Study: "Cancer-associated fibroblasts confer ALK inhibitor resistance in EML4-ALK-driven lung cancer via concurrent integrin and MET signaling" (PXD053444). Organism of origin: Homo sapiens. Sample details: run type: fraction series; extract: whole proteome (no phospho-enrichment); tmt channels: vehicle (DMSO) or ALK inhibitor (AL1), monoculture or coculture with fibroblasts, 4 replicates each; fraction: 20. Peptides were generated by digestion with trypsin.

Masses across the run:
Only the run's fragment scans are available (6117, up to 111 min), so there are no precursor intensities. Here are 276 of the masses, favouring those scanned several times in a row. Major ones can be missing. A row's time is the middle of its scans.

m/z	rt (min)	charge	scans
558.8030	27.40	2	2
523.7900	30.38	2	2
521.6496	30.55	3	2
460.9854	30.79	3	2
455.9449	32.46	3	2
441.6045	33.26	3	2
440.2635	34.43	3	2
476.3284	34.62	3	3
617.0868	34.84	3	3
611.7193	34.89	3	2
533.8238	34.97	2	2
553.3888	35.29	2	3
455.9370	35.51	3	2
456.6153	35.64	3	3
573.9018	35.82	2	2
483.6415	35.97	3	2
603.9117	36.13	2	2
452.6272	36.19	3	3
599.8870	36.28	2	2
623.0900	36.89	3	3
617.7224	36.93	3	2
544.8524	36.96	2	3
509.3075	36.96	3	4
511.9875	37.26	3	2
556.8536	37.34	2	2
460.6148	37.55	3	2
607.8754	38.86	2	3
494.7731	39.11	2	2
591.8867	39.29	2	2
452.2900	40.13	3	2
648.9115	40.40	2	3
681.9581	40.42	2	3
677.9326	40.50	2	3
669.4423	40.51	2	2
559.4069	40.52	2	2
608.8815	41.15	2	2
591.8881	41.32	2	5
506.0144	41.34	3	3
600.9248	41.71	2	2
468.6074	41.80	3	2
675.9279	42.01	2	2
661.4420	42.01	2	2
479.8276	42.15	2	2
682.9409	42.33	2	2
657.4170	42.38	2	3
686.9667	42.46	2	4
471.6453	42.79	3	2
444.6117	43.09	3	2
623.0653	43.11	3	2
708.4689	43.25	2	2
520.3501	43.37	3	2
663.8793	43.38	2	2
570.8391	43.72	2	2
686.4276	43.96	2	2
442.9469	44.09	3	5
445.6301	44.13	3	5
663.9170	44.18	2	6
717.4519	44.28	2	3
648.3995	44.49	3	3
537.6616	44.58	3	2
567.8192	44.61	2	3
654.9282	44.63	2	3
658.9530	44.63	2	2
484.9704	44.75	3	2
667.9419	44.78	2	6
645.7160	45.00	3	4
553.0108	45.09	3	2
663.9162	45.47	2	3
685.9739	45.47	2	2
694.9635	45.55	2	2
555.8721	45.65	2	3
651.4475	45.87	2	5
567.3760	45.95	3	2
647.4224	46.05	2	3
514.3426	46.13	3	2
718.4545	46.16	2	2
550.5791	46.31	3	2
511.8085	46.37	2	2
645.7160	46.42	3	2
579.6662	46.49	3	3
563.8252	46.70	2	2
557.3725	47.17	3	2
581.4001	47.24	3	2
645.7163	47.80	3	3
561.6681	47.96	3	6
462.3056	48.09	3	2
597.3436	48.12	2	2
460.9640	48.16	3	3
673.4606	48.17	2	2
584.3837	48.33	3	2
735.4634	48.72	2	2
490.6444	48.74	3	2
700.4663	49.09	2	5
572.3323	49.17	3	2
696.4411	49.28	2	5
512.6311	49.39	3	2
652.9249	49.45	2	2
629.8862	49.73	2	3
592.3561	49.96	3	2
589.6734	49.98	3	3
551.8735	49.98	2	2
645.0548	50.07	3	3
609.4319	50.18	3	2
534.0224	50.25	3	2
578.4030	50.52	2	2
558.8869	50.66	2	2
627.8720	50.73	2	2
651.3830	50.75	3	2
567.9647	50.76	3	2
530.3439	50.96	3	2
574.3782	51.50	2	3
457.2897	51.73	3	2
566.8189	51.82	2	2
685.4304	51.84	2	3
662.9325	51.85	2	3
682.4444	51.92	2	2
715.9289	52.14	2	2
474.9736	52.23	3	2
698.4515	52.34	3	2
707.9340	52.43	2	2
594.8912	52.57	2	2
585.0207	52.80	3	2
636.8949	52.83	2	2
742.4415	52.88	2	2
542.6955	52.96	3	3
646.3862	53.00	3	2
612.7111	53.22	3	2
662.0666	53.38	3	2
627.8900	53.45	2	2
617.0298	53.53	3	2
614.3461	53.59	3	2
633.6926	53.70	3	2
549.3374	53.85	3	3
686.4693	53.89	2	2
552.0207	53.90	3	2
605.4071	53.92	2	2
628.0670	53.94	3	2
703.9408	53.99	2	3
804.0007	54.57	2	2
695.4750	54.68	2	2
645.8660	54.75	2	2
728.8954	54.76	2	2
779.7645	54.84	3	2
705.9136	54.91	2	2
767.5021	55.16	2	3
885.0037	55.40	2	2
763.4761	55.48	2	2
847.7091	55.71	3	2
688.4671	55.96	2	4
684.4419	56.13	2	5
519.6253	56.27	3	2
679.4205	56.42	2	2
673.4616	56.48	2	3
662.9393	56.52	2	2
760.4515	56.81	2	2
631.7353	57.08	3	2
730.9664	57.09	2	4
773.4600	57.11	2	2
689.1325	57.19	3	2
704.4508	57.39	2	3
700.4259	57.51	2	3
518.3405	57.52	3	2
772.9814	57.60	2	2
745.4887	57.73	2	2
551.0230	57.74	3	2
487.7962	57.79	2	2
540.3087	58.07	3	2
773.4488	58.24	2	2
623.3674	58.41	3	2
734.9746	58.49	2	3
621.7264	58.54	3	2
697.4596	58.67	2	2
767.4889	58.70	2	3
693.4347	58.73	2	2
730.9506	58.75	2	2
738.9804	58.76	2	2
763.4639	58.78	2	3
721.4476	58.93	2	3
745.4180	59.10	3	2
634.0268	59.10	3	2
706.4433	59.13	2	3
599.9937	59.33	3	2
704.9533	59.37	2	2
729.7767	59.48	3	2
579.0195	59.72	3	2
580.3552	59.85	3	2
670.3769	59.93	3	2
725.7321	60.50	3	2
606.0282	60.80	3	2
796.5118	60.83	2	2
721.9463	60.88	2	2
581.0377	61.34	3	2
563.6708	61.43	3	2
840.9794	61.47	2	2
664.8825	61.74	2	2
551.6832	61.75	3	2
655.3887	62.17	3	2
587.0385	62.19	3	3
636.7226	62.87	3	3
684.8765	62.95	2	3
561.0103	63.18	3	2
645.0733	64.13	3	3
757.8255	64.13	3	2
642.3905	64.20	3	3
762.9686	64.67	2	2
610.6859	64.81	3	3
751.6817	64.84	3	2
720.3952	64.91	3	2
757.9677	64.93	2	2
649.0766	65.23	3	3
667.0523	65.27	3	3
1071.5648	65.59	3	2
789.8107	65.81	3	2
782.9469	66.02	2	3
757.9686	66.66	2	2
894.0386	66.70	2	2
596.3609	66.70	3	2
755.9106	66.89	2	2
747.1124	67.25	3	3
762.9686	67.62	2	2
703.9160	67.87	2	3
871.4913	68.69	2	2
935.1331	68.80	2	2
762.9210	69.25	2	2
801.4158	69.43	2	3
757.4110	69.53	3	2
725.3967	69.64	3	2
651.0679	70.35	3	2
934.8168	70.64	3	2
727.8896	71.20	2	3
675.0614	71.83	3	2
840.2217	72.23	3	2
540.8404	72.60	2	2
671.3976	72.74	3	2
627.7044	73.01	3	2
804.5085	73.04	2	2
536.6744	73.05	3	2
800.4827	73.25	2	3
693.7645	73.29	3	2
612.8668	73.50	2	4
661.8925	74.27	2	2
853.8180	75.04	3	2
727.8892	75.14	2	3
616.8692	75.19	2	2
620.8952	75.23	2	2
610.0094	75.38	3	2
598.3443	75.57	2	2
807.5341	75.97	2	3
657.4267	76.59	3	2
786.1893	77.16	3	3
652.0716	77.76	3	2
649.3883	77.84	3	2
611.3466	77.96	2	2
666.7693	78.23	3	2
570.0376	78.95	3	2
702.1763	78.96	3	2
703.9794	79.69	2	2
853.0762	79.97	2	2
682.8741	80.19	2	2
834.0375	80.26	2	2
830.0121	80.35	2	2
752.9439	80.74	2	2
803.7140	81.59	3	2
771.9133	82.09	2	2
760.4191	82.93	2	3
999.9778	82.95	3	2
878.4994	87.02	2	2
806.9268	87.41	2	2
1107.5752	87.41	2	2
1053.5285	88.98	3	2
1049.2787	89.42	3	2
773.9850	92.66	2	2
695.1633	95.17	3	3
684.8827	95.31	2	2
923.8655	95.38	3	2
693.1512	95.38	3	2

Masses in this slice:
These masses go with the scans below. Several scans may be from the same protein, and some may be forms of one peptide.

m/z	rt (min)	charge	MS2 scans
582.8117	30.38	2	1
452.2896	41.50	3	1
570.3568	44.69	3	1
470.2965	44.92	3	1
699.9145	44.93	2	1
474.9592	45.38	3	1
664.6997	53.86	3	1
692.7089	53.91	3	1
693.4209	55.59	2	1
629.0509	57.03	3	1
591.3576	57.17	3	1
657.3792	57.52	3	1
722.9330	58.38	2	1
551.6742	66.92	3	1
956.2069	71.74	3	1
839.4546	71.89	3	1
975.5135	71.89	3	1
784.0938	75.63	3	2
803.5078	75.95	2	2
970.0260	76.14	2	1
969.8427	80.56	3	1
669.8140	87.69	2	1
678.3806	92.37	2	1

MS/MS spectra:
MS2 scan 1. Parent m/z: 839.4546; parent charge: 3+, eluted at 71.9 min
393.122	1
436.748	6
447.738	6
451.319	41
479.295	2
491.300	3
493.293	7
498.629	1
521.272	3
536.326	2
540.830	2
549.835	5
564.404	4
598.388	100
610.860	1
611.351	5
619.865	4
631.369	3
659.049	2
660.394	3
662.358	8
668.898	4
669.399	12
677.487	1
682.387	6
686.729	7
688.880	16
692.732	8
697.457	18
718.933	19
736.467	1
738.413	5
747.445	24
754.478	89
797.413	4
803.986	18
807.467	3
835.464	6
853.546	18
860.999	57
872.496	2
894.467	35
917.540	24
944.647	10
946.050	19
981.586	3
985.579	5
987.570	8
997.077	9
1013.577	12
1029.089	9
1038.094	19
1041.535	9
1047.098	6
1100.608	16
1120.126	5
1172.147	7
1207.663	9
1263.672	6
Suggested sequence: (tmtpro)-HGYPLIIYDVFPDAC(cam)K(tmtpro) [high]
Marked peaks: 451.32: y1; 894.47: y5; 688.88: b9^2; 1041.54: y6; 662.36: b3; 493.29: b6^2; 447.74: y5^2; 436.75: b5^2; 682.39: y3; 738.41: b10^2; 985.58: b6; 611.35: y2; 549.84: b7^2; 797.41: y4; 521.27: y6^2; 631.37: b8^2; 872.50: b5; 540.83: b7-H2O^2

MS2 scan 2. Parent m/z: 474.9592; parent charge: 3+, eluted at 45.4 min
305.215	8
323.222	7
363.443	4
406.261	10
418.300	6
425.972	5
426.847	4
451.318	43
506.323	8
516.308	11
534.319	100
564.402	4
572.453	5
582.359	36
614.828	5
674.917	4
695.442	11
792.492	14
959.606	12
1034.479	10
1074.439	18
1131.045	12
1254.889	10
Suggested sequence: (tmtpro)-TQPPLMK(tmtpro) [high]
Marked peaks: 534.32: b2; 451.32: y1; 582.36: y2; 792.49: y4; 695.44: y3; 516.31: b2-H2O; 406.26: b1; 506.32: a2; 305.22: intact tag

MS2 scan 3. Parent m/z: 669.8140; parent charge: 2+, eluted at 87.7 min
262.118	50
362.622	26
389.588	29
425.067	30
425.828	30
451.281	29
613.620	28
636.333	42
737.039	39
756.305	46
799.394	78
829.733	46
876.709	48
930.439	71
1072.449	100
Suggested sequence: (tmtpro)-AMEYMFGW [fairly high]
Marked peaks: 799.39: b4; 930.44: b5; 262.12: y2; 636.33: b3

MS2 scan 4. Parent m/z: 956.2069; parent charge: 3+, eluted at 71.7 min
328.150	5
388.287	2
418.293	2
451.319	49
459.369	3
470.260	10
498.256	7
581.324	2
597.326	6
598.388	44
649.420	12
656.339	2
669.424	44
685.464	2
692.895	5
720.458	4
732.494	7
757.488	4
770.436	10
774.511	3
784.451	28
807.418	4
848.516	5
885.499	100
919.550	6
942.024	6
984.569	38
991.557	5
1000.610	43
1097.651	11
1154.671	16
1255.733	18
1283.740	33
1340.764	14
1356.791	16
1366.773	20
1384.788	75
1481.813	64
Suggested sequence: (tmtpro)-IRLSPEPWTPETGLVTDAFK(tmtpro) at M+1 [high]
Marked peaks: 885.50: y5; 1384.79: b9; 1481.81: y11; 451.32: y1; 669.42: y3; 598.39: y2; 1000.61: b6; 984.57: y6; 1283.74: b8; 784.45: y4; 1366.77: b9-H2O; 1356.79: a9; 1154.67: y8; 498.26: internal PETGL; 597.33: internal PETGLV; 692.90: b9^2; 328.15: internal TPE; 757.49: b4-NH3; 774.51: b4; 418.29: b1

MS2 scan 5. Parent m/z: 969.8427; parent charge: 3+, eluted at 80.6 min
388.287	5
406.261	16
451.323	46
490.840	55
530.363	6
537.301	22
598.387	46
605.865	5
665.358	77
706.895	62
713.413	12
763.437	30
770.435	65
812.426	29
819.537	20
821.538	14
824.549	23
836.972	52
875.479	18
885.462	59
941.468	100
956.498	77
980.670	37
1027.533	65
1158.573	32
Suggested sequence: (tmtpro)-FPNRLNLEAINYMAADGDFK(tmtpro) [fairly high]
Marked peaks: 956.50: y6; 770.44: y4; 1027.53: y7; 885.46: y5; 451.32: y1; 598.39: y2; 1158.57: y8; 875.48: b12^2; 713.41: y3

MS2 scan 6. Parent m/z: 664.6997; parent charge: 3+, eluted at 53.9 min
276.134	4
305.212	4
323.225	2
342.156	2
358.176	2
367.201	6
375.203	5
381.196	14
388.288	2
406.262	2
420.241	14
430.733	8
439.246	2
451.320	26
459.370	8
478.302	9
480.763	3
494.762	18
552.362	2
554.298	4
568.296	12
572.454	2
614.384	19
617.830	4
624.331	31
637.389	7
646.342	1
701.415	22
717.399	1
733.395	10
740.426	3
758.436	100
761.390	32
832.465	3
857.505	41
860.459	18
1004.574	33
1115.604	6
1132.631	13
Suggested sequence: (tmtpro)-DFGHVQFVGSYK(tmtpro) [high]
Marked peaks: 758.44: y4; 857.51: y5; 1004.57: y6; 761.39: b4; 624.33: b3; 451.32: y1; 701.42: y3; 614.38: y2; 494.76: b6^2; 860.46: b5; 420.24: b1; 381.20: b4^2; 1132.63: y7; 568.30: b7^2; 733.40: a4; 430.73: b5^2; 1115.60: y7-NH3; 375.20: internal VQF; 305.21: intact tag; 276.13: internal QF; 617.83: b8^2; 740.43: y4-H2O; 832.47: a5; 342.16: internal FGH; 646.34: b9^2

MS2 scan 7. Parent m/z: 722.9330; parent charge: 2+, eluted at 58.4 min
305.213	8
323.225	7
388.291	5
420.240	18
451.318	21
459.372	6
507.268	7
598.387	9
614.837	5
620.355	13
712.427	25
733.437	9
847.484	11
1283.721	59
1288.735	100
Suggested sequence: (tmtpro)-DSLINFK(tmtpro) [high]
Marked peaks: 712.43: y3; 451.32: y1; 420.24: b1; 620.36: b3; 847.48: b5; 733.44: b4; 598.39: y2; 305.21: intact tag; 507.27: b2

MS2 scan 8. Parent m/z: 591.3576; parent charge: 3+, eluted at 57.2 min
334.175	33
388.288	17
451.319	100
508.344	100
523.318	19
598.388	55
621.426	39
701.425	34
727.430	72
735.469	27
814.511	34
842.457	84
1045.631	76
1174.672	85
Suggested sequence: (tmtpro)-RLGSLVDEFK(tmtpro) [fairly high]
Marked peaks: 451.32: y1; 1174.67: b8; 842.46: y4; 1045.63: b7; 727.43: y3; 598.39: y2; 814.51: b5-NH3; 701.43: b4-NH3; 523.32: b7^2

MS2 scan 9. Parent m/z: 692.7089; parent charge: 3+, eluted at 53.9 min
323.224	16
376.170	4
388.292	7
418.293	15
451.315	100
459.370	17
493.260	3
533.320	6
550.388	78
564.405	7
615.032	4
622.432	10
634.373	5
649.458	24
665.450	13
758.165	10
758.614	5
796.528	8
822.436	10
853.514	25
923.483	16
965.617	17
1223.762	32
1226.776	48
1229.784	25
Suggested sequence: (tmtpro)-IDTMGTYHGMTLK(tmtpro) [high]
Marked peaks: 451.32: y1; 853.51: y5; 923.48: b6; 418.29: b1; 665.45: y3; 822.44: b5; 564.41: y2; 533.32: b2; 634.37: b3

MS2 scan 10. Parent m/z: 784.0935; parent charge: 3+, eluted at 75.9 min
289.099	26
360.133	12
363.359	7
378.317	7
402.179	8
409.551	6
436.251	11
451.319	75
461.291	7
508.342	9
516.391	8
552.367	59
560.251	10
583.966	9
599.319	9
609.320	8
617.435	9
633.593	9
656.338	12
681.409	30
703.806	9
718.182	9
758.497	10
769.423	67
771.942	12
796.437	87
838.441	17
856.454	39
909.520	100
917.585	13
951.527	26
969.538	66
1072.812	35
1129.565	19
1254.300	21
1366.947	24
Suggested sequence: (tmtpro)-MYGISLC(cam)QAILDETK(tmtpro) [high]
Marked peaks: 909.52: y5; 796.44: y4; 451.32: y1; 769.42: b4; 969.54: b6; 552.37: y2; 856.45: b5; 681.41: y3; 289.10: internal C(cam)Q; 951.53: b6-H2O; 1129.57: b7; 838.44: b5-H2O; 360.13: internal C(cam)QA; 656.34: b3; 436.25: b1; 599.32: b2; 402.18: internal LC(cam)Q

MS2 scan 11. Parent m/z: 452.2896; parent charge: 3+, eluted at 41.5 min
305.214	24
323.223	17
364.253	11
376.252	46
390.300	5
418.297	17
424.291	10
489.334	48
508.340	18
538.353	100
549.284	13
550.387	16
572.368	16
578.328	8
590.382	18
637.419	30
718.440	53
Suggested sequence: (tmtpro)-AITQVSK(tmtpro) [fairly high]; (tmtpro)-ALTQVSK(tmtpro) [very low]
Mass alone cannot separate the I and L versions.
Marked peaks (first sequence): 538.35: y2; 718.44: b4; 489.33: b2; 376.25: b1; 637.42: y3; 305.21: intact tag; 590.38: b3; 572.37: b3-H2O

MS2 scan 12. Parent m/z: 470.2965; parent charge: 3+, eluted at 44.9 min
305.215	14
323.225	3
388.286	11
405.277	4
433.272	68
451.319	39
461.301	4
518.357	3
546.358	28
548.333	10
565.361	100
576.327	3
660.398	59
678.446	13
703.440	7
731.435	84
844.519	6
Suggested sequence: (tmtpro)-QLNALNK(tmtpro) [high]
Marked peaks: 565.36: y2; 731.44: b4; 433.27: b1; 660.40: b3; 451.32: y1; 546.36: b2; 305.22: intact tag; 678.45: y3; 548.33: y2-NH3; 703.44: a4; 844.52: b5; 405.28: a1; 518.36: a2

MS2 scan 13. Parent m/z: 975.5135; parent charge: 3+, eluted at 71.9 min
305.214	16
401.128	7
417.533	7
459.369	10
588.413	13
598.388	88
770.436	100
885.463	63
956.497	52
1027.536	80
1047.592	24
Suggested sequence: (tmtpro)-FPNRLNLEAINYM(ox)AADGDFK(tmtpro) at M+1 [low]; (tmtpro)-FPNRLN(deam)LEAINYM(ox)AADGDFK(tmtpro) [very low]; (tmtpro)-FPN(deam)RLNLEAINYM(ox)AADGDFK(tmtpro) [very low]
The extra dalton could be deamidation or an isotope peak.
Marked peaks (first sequence): 770.44: y4; 598.39: y2; 1027.54: y7; 885.46: y5; 956.50: y6; 305.21: intact tag

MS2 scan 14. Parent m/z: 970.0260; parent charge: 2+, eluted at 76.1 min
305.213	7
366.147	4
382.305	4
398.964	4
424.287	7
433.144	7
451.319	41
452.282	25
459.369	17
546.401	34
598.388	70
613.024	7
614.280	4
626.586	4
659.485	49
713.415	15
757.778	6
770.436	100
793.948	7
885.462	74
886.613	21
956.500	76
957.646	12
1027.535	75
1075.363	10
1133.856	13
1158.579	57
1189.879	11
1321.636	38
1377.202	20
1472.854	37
Suggested sequence: none found

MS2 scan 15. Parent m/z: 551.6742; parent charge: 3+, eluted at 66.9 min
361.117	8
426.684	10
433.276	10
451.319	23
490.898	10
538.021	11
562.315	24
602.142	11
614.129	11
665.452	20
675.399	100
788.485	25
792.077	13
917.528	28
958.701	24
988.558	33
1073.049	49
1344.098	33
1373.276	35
Suggested sequence: (tmtpro)-QELLEALTK(tmtpro) [high]
Marked peaks: 675.40: b3; 988.56: b6; 917.53: b5; 788.49: b4; 562.32: b2; 451.32: y1; 665.45: y3; 433.28: b1

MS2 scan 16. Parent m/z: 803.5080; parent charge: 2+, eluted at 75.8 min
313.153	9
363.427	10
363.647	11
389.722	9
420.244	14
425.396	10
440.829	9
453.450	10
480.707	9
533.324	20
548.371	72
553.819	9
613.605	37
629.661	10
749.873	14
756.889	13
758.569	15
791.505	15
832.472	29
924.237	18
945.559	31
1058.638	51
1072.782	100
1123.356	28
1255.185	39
Suggested sequence: (tmtpro)-DILADLIPK(tmtpro) [high]
Marked peaks: 548.37: y2; 1058.64: b7; 945.56: b6; 832.47: b5; 533.32: b2; 420.24: b1

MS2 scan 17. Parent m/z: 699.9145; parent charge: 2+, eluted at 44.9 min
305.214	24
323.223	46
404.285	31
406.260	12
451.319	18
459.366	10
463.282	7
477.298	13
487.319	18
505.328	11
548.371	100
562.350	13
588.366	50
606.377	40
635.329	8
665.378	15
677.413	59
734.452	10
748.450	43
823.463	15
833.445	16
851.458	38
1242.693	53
Suggested sequence: (tmtpro)-TATSWPK(tmtpro) [high]
Marked peaks: 548.37: y2; 851.46: b5; 305.21: intact tag; 451.32: y1; 833.45: b5-H2O; 823.46: a5; 665.38: b4; 477.30: b2; 406.26: b1; 734.45: y3

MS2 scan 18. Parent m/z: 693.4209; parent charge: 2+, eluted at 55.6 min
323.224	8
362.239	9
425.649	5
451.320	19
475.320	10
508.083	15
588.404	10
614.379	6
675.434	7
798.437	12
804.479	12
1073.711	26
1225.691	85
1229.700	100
Suggested sequence: (tmtpro)-GLLSEMK(tmtpro) [high]
Marked peaks: 451.32: y1; 798.44: y4; 804.48: b5; 588.40: b3; 475.32: b2; 362.24: b1; 675.43: b4

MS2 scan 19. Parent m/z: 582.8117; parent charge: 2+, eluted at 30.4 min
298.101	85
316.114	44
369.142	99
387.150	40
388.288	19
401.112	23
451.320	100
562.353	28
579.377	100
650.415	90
Suggested sequence: (ac)-ADSAQAQK(tmtpro) [high]
Marked peaks: 579.38: y2; 451.32: y1; 369.14: b4-H2O; 650.42: y3; 298.10: b3-H2O; 316.11: b3; 387.15: b4; 562.35: y2-NH3

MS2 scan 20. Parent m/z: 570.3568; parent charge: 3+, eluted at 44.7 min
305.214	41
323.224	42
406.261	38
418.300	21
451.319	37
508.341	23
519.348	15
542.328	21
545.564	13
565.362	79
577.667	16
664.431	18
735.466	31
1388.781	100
Suggested sequence: (tmtpro)-ITRGIEAVGGK(tmtpro) [high]
Marked peaks: 565.36: y3; 305.21: intact tag; 451.32: y1; 735.47: y5; 508.34: y2; 418.30: b1; 664.43: y4; 519.35: b2

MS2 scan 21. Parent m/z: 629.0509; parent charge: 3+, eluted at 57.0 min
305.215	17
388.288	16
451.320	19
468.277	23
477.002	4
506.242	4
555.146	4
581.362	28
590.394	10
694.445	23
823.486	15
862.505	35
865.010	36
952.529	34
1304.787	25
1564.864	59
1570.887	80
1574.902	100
Suggested sequence: (tmtpro)-YIIEELNVRK(tmtpro) [high]
Marked peaks: 952.53: b5; 581.36: b2; 1304.79: y8; 468.28: b1; 694.45: b3; 451.32: y1; 305.22: intact tag; 823.49: b4; 590.39: y2-NH3

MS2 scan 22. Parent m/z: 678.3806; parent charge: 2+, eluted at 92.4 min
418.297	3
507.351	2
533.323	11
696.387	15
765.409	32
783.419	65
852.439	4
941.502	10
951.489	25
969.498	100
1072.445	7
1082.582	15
Suggested sequence: (tmtpro)-IDYSWIAAL [high]
Marked peaks: 969.50: b5; 783.42: b4; 765.41: b4-H2O; 951.49: b5-H2O; 696.39: b3; 1082.58: b6; 533.32: b2; 941.50: a5; 418.30: b1

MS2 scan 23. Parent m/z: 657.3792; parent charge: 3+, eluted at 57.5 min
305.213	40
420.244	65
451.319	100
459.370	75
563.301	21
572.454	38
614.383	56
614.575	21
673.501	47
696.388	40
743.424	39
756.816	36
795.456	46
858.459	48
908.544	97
Suggested sequence: (tmtpro)-DLYVLRYEYK(tmtpro) [high]
Marked peaks: 451.32: y1; 908.54: b5; 420.24: b1; 614.38: y2; 795.46: b4; 696.39: b3; 305.21: intact tag; 743.42: y3

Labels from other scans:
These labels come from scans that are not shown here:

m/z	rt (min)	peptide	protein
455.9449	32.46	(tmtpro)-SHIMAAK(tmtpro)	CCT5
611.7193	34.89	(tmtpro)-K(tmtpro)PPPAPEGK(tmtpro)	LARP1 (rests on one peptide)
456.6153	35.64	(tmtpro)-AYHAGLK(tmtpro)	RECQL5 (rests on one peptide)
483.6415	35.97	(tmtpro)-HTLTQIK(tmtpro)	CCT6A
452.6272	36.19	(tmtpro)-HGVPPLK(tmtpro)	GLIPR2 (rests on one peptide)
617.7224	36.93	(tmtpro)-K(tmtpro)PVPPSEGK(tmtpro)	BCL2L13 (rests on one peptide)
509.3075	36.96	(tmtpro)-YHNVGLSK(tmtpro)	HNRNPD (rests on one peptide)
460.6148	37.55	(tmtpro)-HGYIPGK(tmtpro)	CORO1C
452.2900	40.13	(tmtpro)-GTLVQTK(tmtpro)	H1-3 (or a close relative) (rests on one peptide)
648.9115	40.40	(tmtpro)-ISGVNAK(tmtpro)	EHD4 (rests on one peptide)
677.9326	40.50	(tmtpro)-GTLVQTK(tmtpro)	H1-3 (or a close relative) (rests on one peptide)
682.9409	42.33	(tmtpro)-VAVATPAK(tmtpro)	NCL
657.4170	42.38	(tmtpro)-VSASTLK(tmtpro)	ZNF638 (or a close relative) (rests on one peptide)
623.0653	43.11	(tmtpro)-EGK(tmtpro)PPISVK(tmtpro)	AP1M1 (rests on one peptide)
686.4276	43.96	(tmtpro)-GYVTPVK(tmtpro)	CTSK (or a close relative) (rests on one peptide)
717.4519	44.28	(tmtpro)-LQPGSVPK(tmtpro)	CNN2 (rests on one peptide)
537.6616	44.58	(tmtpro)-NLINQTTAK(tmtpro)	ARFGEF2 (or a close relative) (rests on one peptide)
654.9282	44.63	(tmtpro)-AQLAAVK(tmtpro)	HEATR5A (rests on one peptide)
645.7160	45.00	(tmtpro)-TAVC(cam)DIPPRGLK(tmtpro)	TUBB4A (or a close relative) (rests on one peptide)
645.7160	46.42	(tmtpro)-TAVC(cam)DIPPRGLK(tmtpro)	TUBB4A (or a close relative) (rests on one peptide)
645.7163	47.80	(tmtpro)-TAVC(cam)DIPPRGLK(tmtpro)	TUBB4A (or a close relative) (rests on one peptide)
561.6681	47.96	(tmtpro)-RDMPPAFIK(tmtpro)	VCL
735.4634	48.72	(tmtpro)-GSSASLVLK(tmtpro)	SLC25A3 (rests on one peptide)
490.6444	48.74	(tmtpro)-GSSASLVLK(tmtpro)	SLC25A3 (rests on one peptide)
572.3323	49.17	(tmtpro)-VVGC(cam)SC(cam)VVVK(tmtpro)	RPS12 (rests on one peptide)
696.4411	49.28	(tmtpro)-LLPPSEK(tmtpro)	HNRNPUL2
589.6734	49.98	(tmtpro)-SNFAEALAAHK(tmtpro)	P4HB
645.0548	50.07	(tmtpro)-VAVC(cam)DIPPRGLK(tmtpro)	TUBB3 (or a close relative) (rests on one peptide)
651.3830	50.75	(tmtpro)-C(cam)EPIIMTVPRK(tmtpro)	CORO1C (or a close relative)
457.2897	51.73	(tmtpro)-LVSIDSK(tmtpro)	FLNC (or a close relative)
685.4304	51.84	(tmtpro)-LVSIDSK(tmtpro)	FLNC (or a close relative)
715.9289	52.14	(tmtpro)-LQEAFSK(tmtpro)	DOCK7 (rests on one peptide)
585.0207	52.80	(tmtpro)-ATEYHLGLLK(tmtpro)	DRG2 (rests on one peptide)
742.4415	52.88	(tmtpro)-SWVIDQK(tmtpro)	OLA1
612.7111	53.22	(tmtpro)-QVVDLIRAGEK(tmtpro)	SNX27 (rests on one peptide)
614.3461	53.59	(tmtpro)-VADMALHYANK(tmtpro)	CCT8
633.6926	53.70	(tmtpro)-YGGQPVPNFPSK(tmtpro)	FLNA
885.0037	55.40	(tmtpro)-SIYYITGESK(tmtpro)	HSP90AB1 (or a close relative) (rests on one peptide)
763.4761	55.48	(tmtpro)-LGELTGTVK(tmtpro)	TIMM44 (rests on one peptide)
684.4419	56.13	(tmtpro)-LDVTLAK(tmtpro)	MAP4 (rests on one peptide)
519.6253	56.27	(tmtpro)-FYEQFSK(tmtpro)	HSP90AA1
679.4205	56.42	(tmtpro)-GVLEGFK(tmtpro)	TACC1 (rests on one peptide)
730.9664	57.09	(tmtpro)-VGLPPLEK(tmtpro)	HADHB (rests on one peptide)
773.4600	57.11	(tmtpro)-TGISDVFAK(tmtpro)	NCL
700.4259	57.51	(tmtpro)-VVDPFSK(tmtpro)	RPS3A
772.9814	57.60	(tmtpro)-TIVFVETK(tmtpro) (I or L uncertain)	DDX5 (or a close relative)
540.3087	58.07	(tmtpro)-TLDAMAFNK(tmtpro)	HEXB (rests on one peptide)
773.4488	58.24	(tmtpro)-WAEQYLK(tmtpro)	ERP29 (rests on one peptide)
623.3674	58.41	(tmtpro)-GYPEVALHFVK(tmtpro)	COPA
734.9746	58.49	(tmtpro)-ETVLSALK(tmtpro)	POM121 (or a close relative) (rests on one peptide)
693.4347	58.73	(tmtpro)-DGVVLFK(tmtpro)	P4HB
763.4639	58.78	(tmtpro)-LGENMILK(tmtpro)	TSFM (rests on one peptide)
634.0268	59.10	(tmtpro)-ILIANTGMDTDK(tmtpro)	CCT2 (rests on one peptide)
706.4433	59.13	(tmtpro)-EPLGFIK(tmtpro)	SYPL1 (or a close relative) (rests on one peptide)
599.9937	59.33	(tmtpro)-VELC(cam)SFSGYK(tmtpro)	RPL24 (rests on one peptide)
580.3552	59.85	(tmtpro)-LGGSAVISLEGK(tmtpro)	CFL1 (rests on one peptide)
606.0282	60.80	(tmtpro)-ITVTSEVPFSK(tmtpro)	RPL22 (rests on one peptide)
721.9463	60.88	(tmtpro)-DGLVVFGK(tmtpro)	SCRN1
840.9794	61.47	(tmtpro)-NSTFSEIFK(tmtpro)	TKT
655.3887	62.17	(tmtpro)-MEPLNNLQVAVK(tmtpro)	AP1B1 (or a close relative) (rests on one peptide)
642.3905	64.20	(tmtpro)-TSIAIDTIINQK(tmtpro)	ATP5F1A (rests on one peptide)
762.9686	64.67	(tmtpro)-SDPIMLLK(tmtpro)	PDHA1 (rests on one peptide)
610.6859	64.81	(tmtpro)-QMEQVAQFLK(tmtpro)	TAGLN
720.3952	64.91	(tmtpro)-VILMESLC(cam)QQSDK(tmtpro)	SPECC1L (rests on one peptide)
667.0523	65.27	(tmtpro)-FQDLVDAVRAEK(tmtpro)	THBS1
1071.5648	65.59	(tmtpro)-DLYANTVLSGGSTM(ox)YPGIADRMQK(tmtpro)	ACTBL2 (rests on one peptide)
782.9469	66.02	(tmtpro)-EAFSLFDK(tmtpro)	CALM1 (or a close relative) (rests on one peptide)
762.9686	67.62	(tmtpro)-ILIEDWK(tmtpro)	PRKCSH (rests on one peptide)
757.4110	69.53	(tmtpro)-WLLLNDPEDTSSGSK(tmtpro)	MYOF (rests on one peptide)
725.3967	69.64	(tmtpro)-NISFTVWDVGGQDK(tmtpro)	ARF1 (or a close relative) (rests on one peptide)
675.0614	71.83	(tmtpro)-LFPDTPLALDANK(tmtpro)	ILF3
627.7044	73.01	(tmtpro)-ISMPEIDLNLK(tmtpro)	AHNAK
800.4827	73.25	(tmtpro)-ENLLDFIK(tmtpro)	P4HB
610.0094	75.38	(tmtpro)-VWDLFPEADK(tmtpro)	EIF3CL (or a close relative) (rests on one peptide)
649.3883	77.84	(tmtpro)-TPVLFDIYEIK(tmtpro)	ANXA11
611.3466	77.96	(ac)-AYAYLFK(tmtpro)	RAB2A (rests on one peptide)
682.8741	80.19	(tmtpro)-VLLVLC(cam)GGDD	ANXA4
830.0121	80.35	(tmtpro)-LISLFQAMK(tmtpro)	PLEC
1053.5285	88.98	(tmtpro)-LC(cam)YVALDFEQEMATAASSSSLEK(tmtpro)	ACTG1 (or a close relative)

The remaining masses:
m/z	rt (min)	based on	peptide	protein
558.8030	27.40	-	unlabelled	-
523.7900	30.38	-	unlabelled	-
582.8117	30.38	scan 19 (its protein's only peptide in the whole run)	(ac)-ADSAQAQK(tmtpro)	HSD3B7 (rests on one peptide)
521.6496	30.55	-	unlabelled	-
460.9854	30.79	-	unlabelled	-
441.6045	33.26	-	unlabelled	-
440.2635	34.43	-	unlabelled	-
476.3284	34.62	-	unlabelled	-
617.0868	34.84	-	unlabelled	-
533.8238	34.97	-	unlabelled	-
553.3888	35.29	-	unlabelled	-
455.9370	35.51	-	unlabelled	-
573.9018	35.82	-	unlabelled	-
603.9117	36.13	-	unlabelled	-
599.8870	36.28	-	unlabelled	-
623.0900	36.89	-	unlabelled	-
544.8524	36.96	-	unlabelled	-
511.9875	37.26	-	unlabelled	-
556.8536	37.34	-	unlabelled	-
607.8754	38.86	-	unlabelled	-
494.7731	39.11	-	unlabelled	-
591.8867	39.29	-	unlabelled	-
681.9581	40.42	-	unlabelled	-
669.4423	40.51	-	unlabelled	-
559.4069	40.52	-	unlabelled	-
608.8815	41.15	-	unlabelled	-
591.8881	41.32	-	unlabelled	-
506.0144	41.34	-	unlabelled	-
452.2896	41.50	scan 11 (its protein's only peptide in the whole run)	(tmtpro)-AITQVSK(tmtpro)	IGFBP7 (or a close relative) (rests on one peptide)
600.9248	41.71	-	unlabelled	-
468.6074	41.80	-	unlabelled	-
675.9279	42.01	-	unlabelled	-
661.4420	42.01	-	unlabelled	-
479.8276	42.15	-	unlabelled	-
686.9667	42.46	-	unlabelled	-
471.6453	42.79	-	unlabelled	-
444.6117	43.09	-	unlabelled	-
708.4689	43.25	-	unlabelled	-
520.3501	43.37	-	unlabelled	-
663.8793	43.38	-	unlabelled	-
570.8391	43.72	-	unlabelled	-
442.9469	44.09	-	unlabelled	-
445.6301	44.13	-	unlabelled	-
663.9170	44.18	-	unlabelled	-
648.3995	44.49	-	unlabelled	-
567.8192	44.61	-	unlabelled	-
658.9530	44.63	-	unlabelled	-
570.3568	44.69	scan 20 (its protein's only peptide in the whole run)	(tmtpro)-ITRGIEAVGGK(tmtpro)	UQCRC2 (rests on one peptide)
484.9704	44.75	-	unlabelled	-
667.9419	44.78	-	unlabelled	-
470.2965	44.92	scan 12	(tmtpro)-QLNALNK(tmtpro)	MACF1 (or a close relative)
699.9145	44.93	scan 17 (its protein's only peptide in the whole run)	(tmtpro)-TATSWPK(tmtpro)	LMF2 (rests on one peptide)
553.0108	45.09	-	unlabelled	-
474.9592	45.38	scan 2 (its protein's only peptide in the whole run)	(tmtpro)-TQPPLMK(tmtpro)	ACTR10 (rests on one peptide)
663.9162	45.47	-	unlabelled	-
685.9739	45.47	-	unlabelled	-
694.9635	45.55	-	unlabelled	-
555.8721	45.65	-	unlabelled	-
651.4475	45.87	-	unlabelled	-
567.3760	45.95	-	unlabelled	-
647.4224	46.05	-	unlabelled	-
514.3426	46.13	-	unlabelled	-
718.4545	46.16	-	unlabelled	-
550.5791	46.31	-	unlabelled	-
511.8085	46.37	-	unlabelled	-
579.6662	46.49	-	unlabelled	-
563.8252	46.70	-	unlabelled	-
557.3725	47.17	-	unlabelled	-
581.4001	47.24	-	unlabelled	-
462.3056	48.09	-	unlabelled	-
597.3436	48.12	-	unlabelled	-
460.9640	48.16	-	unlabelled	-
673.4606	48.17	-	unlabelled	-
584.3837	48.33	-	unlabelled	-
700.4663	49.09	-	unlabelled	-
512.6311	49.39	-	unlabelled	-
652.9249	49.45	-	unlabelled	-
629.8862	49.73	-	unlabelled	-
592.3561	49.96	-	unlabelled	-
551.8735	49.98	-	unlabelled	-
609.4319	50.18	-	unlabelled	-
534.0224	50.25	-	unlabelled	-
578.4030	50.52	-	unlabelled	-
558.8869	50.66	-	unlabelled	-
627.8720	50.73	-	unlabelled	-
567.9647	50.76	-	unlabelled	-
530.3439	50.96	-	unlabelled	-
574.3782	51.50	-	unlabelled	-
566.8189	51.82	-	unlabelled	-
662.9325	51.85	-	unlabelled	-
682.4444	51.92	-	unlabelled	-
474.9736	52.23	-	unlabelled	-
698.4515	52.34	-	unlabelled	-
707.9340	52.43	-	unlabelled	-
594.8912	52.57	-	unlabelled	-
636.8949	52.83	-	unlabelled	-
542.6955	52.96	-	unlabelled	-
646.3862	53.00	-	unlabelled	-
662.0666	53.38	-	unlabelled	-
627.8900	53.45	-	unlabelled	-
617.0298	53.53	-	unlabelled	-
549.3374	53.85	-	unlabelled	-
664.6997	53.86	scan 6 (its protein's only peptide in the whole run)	(tmtpro)-DFGHVQFVGSYK(tmtpro)	EDIL3 (rests on one peptide)
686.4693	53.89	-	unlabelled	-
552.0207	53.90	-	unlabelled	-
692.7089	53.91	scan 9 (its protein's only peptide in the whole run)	(tmtpro)-IDTMGTYHGMTLK(tmtpro)	CDC73 (rests on one peptide)
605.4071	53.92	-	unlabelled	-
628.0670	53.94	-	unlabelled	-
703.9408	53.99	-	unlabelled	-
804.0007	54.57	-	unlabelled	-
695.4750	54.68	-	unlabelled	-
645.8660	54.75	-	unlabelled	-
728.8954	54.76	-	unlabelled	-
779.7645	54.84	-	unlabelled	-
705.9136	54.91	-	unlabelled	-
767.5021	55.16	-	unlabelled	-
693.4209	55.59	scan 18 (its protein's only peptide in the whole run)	(tmtpro)-GLLSEMK(tmtpro)	SLC35G2 (rests on one peptide)
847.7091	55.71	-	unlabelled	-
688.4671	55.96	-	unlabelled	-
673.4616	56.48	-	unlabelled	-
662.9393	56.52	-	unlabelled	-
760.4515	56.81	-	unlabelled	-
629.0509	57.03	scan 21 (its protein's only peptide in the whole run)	(tmtpro)-YIIEELNVRK(tmtpro)	IARS1 (rests on one peptide)
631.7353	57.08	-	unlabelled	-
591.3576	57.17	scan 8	(tmtpro)-RLGSLVDEFK(tmtpro)	XRCC6
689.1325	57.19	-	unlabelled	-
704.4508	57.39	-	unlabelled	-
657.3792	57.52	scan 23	(tmtpro)-DLYVLRYEYK(tmtpro)	PSMF1
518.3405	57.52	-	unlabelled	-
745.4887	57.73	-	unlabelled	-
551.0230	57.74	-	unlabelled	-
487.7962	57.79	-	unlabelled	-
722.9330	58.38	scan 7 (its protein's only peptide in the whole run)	(tmtpro)-DSLINFK(tmtpro)	TBC1D9B (rests on one peptide)
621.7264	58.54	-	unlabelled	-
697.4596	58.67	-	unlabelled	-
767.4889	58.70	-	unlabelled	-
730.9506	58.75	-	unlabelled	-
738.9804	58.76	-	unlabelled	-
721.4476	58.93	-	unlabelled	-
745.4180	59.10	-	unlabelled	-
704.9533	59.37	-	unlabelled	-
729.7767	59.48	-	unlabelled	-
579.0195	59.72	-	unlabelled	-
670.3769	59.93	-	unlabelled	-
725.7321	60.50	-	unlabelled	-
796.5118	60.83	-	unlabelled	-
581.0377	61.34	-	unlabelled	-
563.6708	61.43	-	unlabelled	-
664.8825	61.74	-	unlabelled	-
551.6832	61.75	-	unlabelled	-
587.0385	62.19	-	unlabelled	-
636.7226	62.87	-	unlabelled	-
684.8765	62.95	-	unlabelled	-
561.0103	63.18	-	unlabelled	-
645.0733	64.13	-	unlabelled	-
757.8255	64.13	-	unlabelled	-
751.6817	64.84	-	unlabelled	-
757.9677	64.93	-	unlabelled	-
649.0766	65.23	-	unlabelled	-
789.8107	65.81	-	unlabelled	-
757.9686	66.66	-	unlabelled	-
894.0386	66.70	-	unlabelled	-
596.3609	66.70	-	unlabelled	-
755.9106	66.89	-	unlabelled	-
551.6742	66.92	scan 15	(tmtpro)-QELLEALTK(tmtpro)	XRCC6
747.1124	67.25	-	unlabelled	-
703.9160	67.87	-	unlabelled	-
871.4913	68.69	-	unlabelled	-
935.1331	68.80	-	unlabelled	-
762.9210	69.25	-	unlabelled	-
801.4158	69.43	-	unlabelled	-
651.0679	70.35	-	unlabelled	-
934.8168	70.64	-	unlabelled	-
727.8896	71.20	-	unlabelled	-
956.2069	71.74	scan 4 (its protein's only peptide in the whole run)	(tmtpro)-IRLSPEPWTPETGLVTDAFK(tmtpro) at M+1	ACSL3 (rests on one peptide)
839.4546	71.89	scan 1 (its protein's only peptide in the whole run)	(tmtpro)-HGYPLIIYDVFPDAC(cam)K(tmtpro)	HIBADH (rests on one peptide)
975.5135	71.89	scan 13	(tmtpro)-FPNRLNLEAINYM(ox)AADGDFK(tmtpro) at M+1 (uncertain)	LGALS1
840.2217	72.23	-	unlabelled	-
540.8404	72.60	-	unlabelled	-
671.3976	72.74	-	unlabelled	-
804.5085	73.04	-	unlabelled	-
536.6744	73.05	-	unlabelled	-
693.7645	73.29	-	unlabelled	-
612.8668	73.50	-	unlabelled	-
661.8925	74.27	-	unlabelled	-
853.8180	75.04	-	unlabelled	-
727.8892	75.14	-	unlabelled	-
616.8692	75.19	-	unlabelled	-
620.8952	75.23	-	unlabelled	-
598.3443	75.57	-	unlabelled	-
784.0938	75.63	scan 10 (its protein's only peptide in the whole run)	(tmtpro)-MYGISLC(cam)QAILDETK(tmtpro)	ANXA1 (rests on one peptide)
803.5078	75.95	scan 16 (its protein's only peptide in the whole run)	(tmtpro)-DILADLIPK(tmtpro)	CS (rests on one peptide)
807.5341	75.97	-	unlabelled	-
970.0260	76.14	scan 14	unlabelled	-
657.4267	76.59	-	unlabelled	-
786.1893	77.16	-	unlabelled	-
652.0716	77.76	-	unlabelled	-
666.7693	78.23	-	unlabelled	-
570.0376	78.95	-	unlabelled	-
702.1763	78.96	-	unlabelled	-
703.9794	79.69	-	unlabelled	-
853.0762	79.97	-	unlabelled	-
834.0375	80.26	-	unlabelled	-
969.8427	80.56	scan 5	(tmtpro)-FPNRLNLEAINYMAADGDFK(tmtpro)	LGALS1
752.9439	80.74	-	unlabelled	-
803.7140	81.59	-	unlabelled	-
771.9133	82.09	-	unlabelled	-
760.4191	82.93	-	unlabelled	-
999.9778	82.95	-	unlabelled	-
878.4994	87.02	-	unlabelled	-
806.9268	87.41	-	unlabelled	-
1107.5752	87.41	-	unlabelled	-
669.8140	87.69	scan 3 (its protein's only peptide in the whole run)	(tmtpro)-AMEYMFGW	NUP35 (rests on one peptide)
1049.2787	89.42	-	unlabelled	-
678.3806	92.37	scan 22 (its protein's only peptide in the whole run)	(tmtpro)-IDYSWIAAL	WDR75 (rests on one peptide)
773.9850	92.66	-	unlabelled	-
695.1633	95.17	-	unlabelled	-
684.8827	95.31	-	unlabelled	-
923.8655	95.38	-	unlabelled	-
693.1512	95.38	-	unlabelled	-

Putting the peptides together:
- Scans 8 and 15: 2 peptides of X-ray repair cross-complementing protein 6 (XRCC6, P12956). These scans cover residues 517-526 and 597-605 of its 609 residues.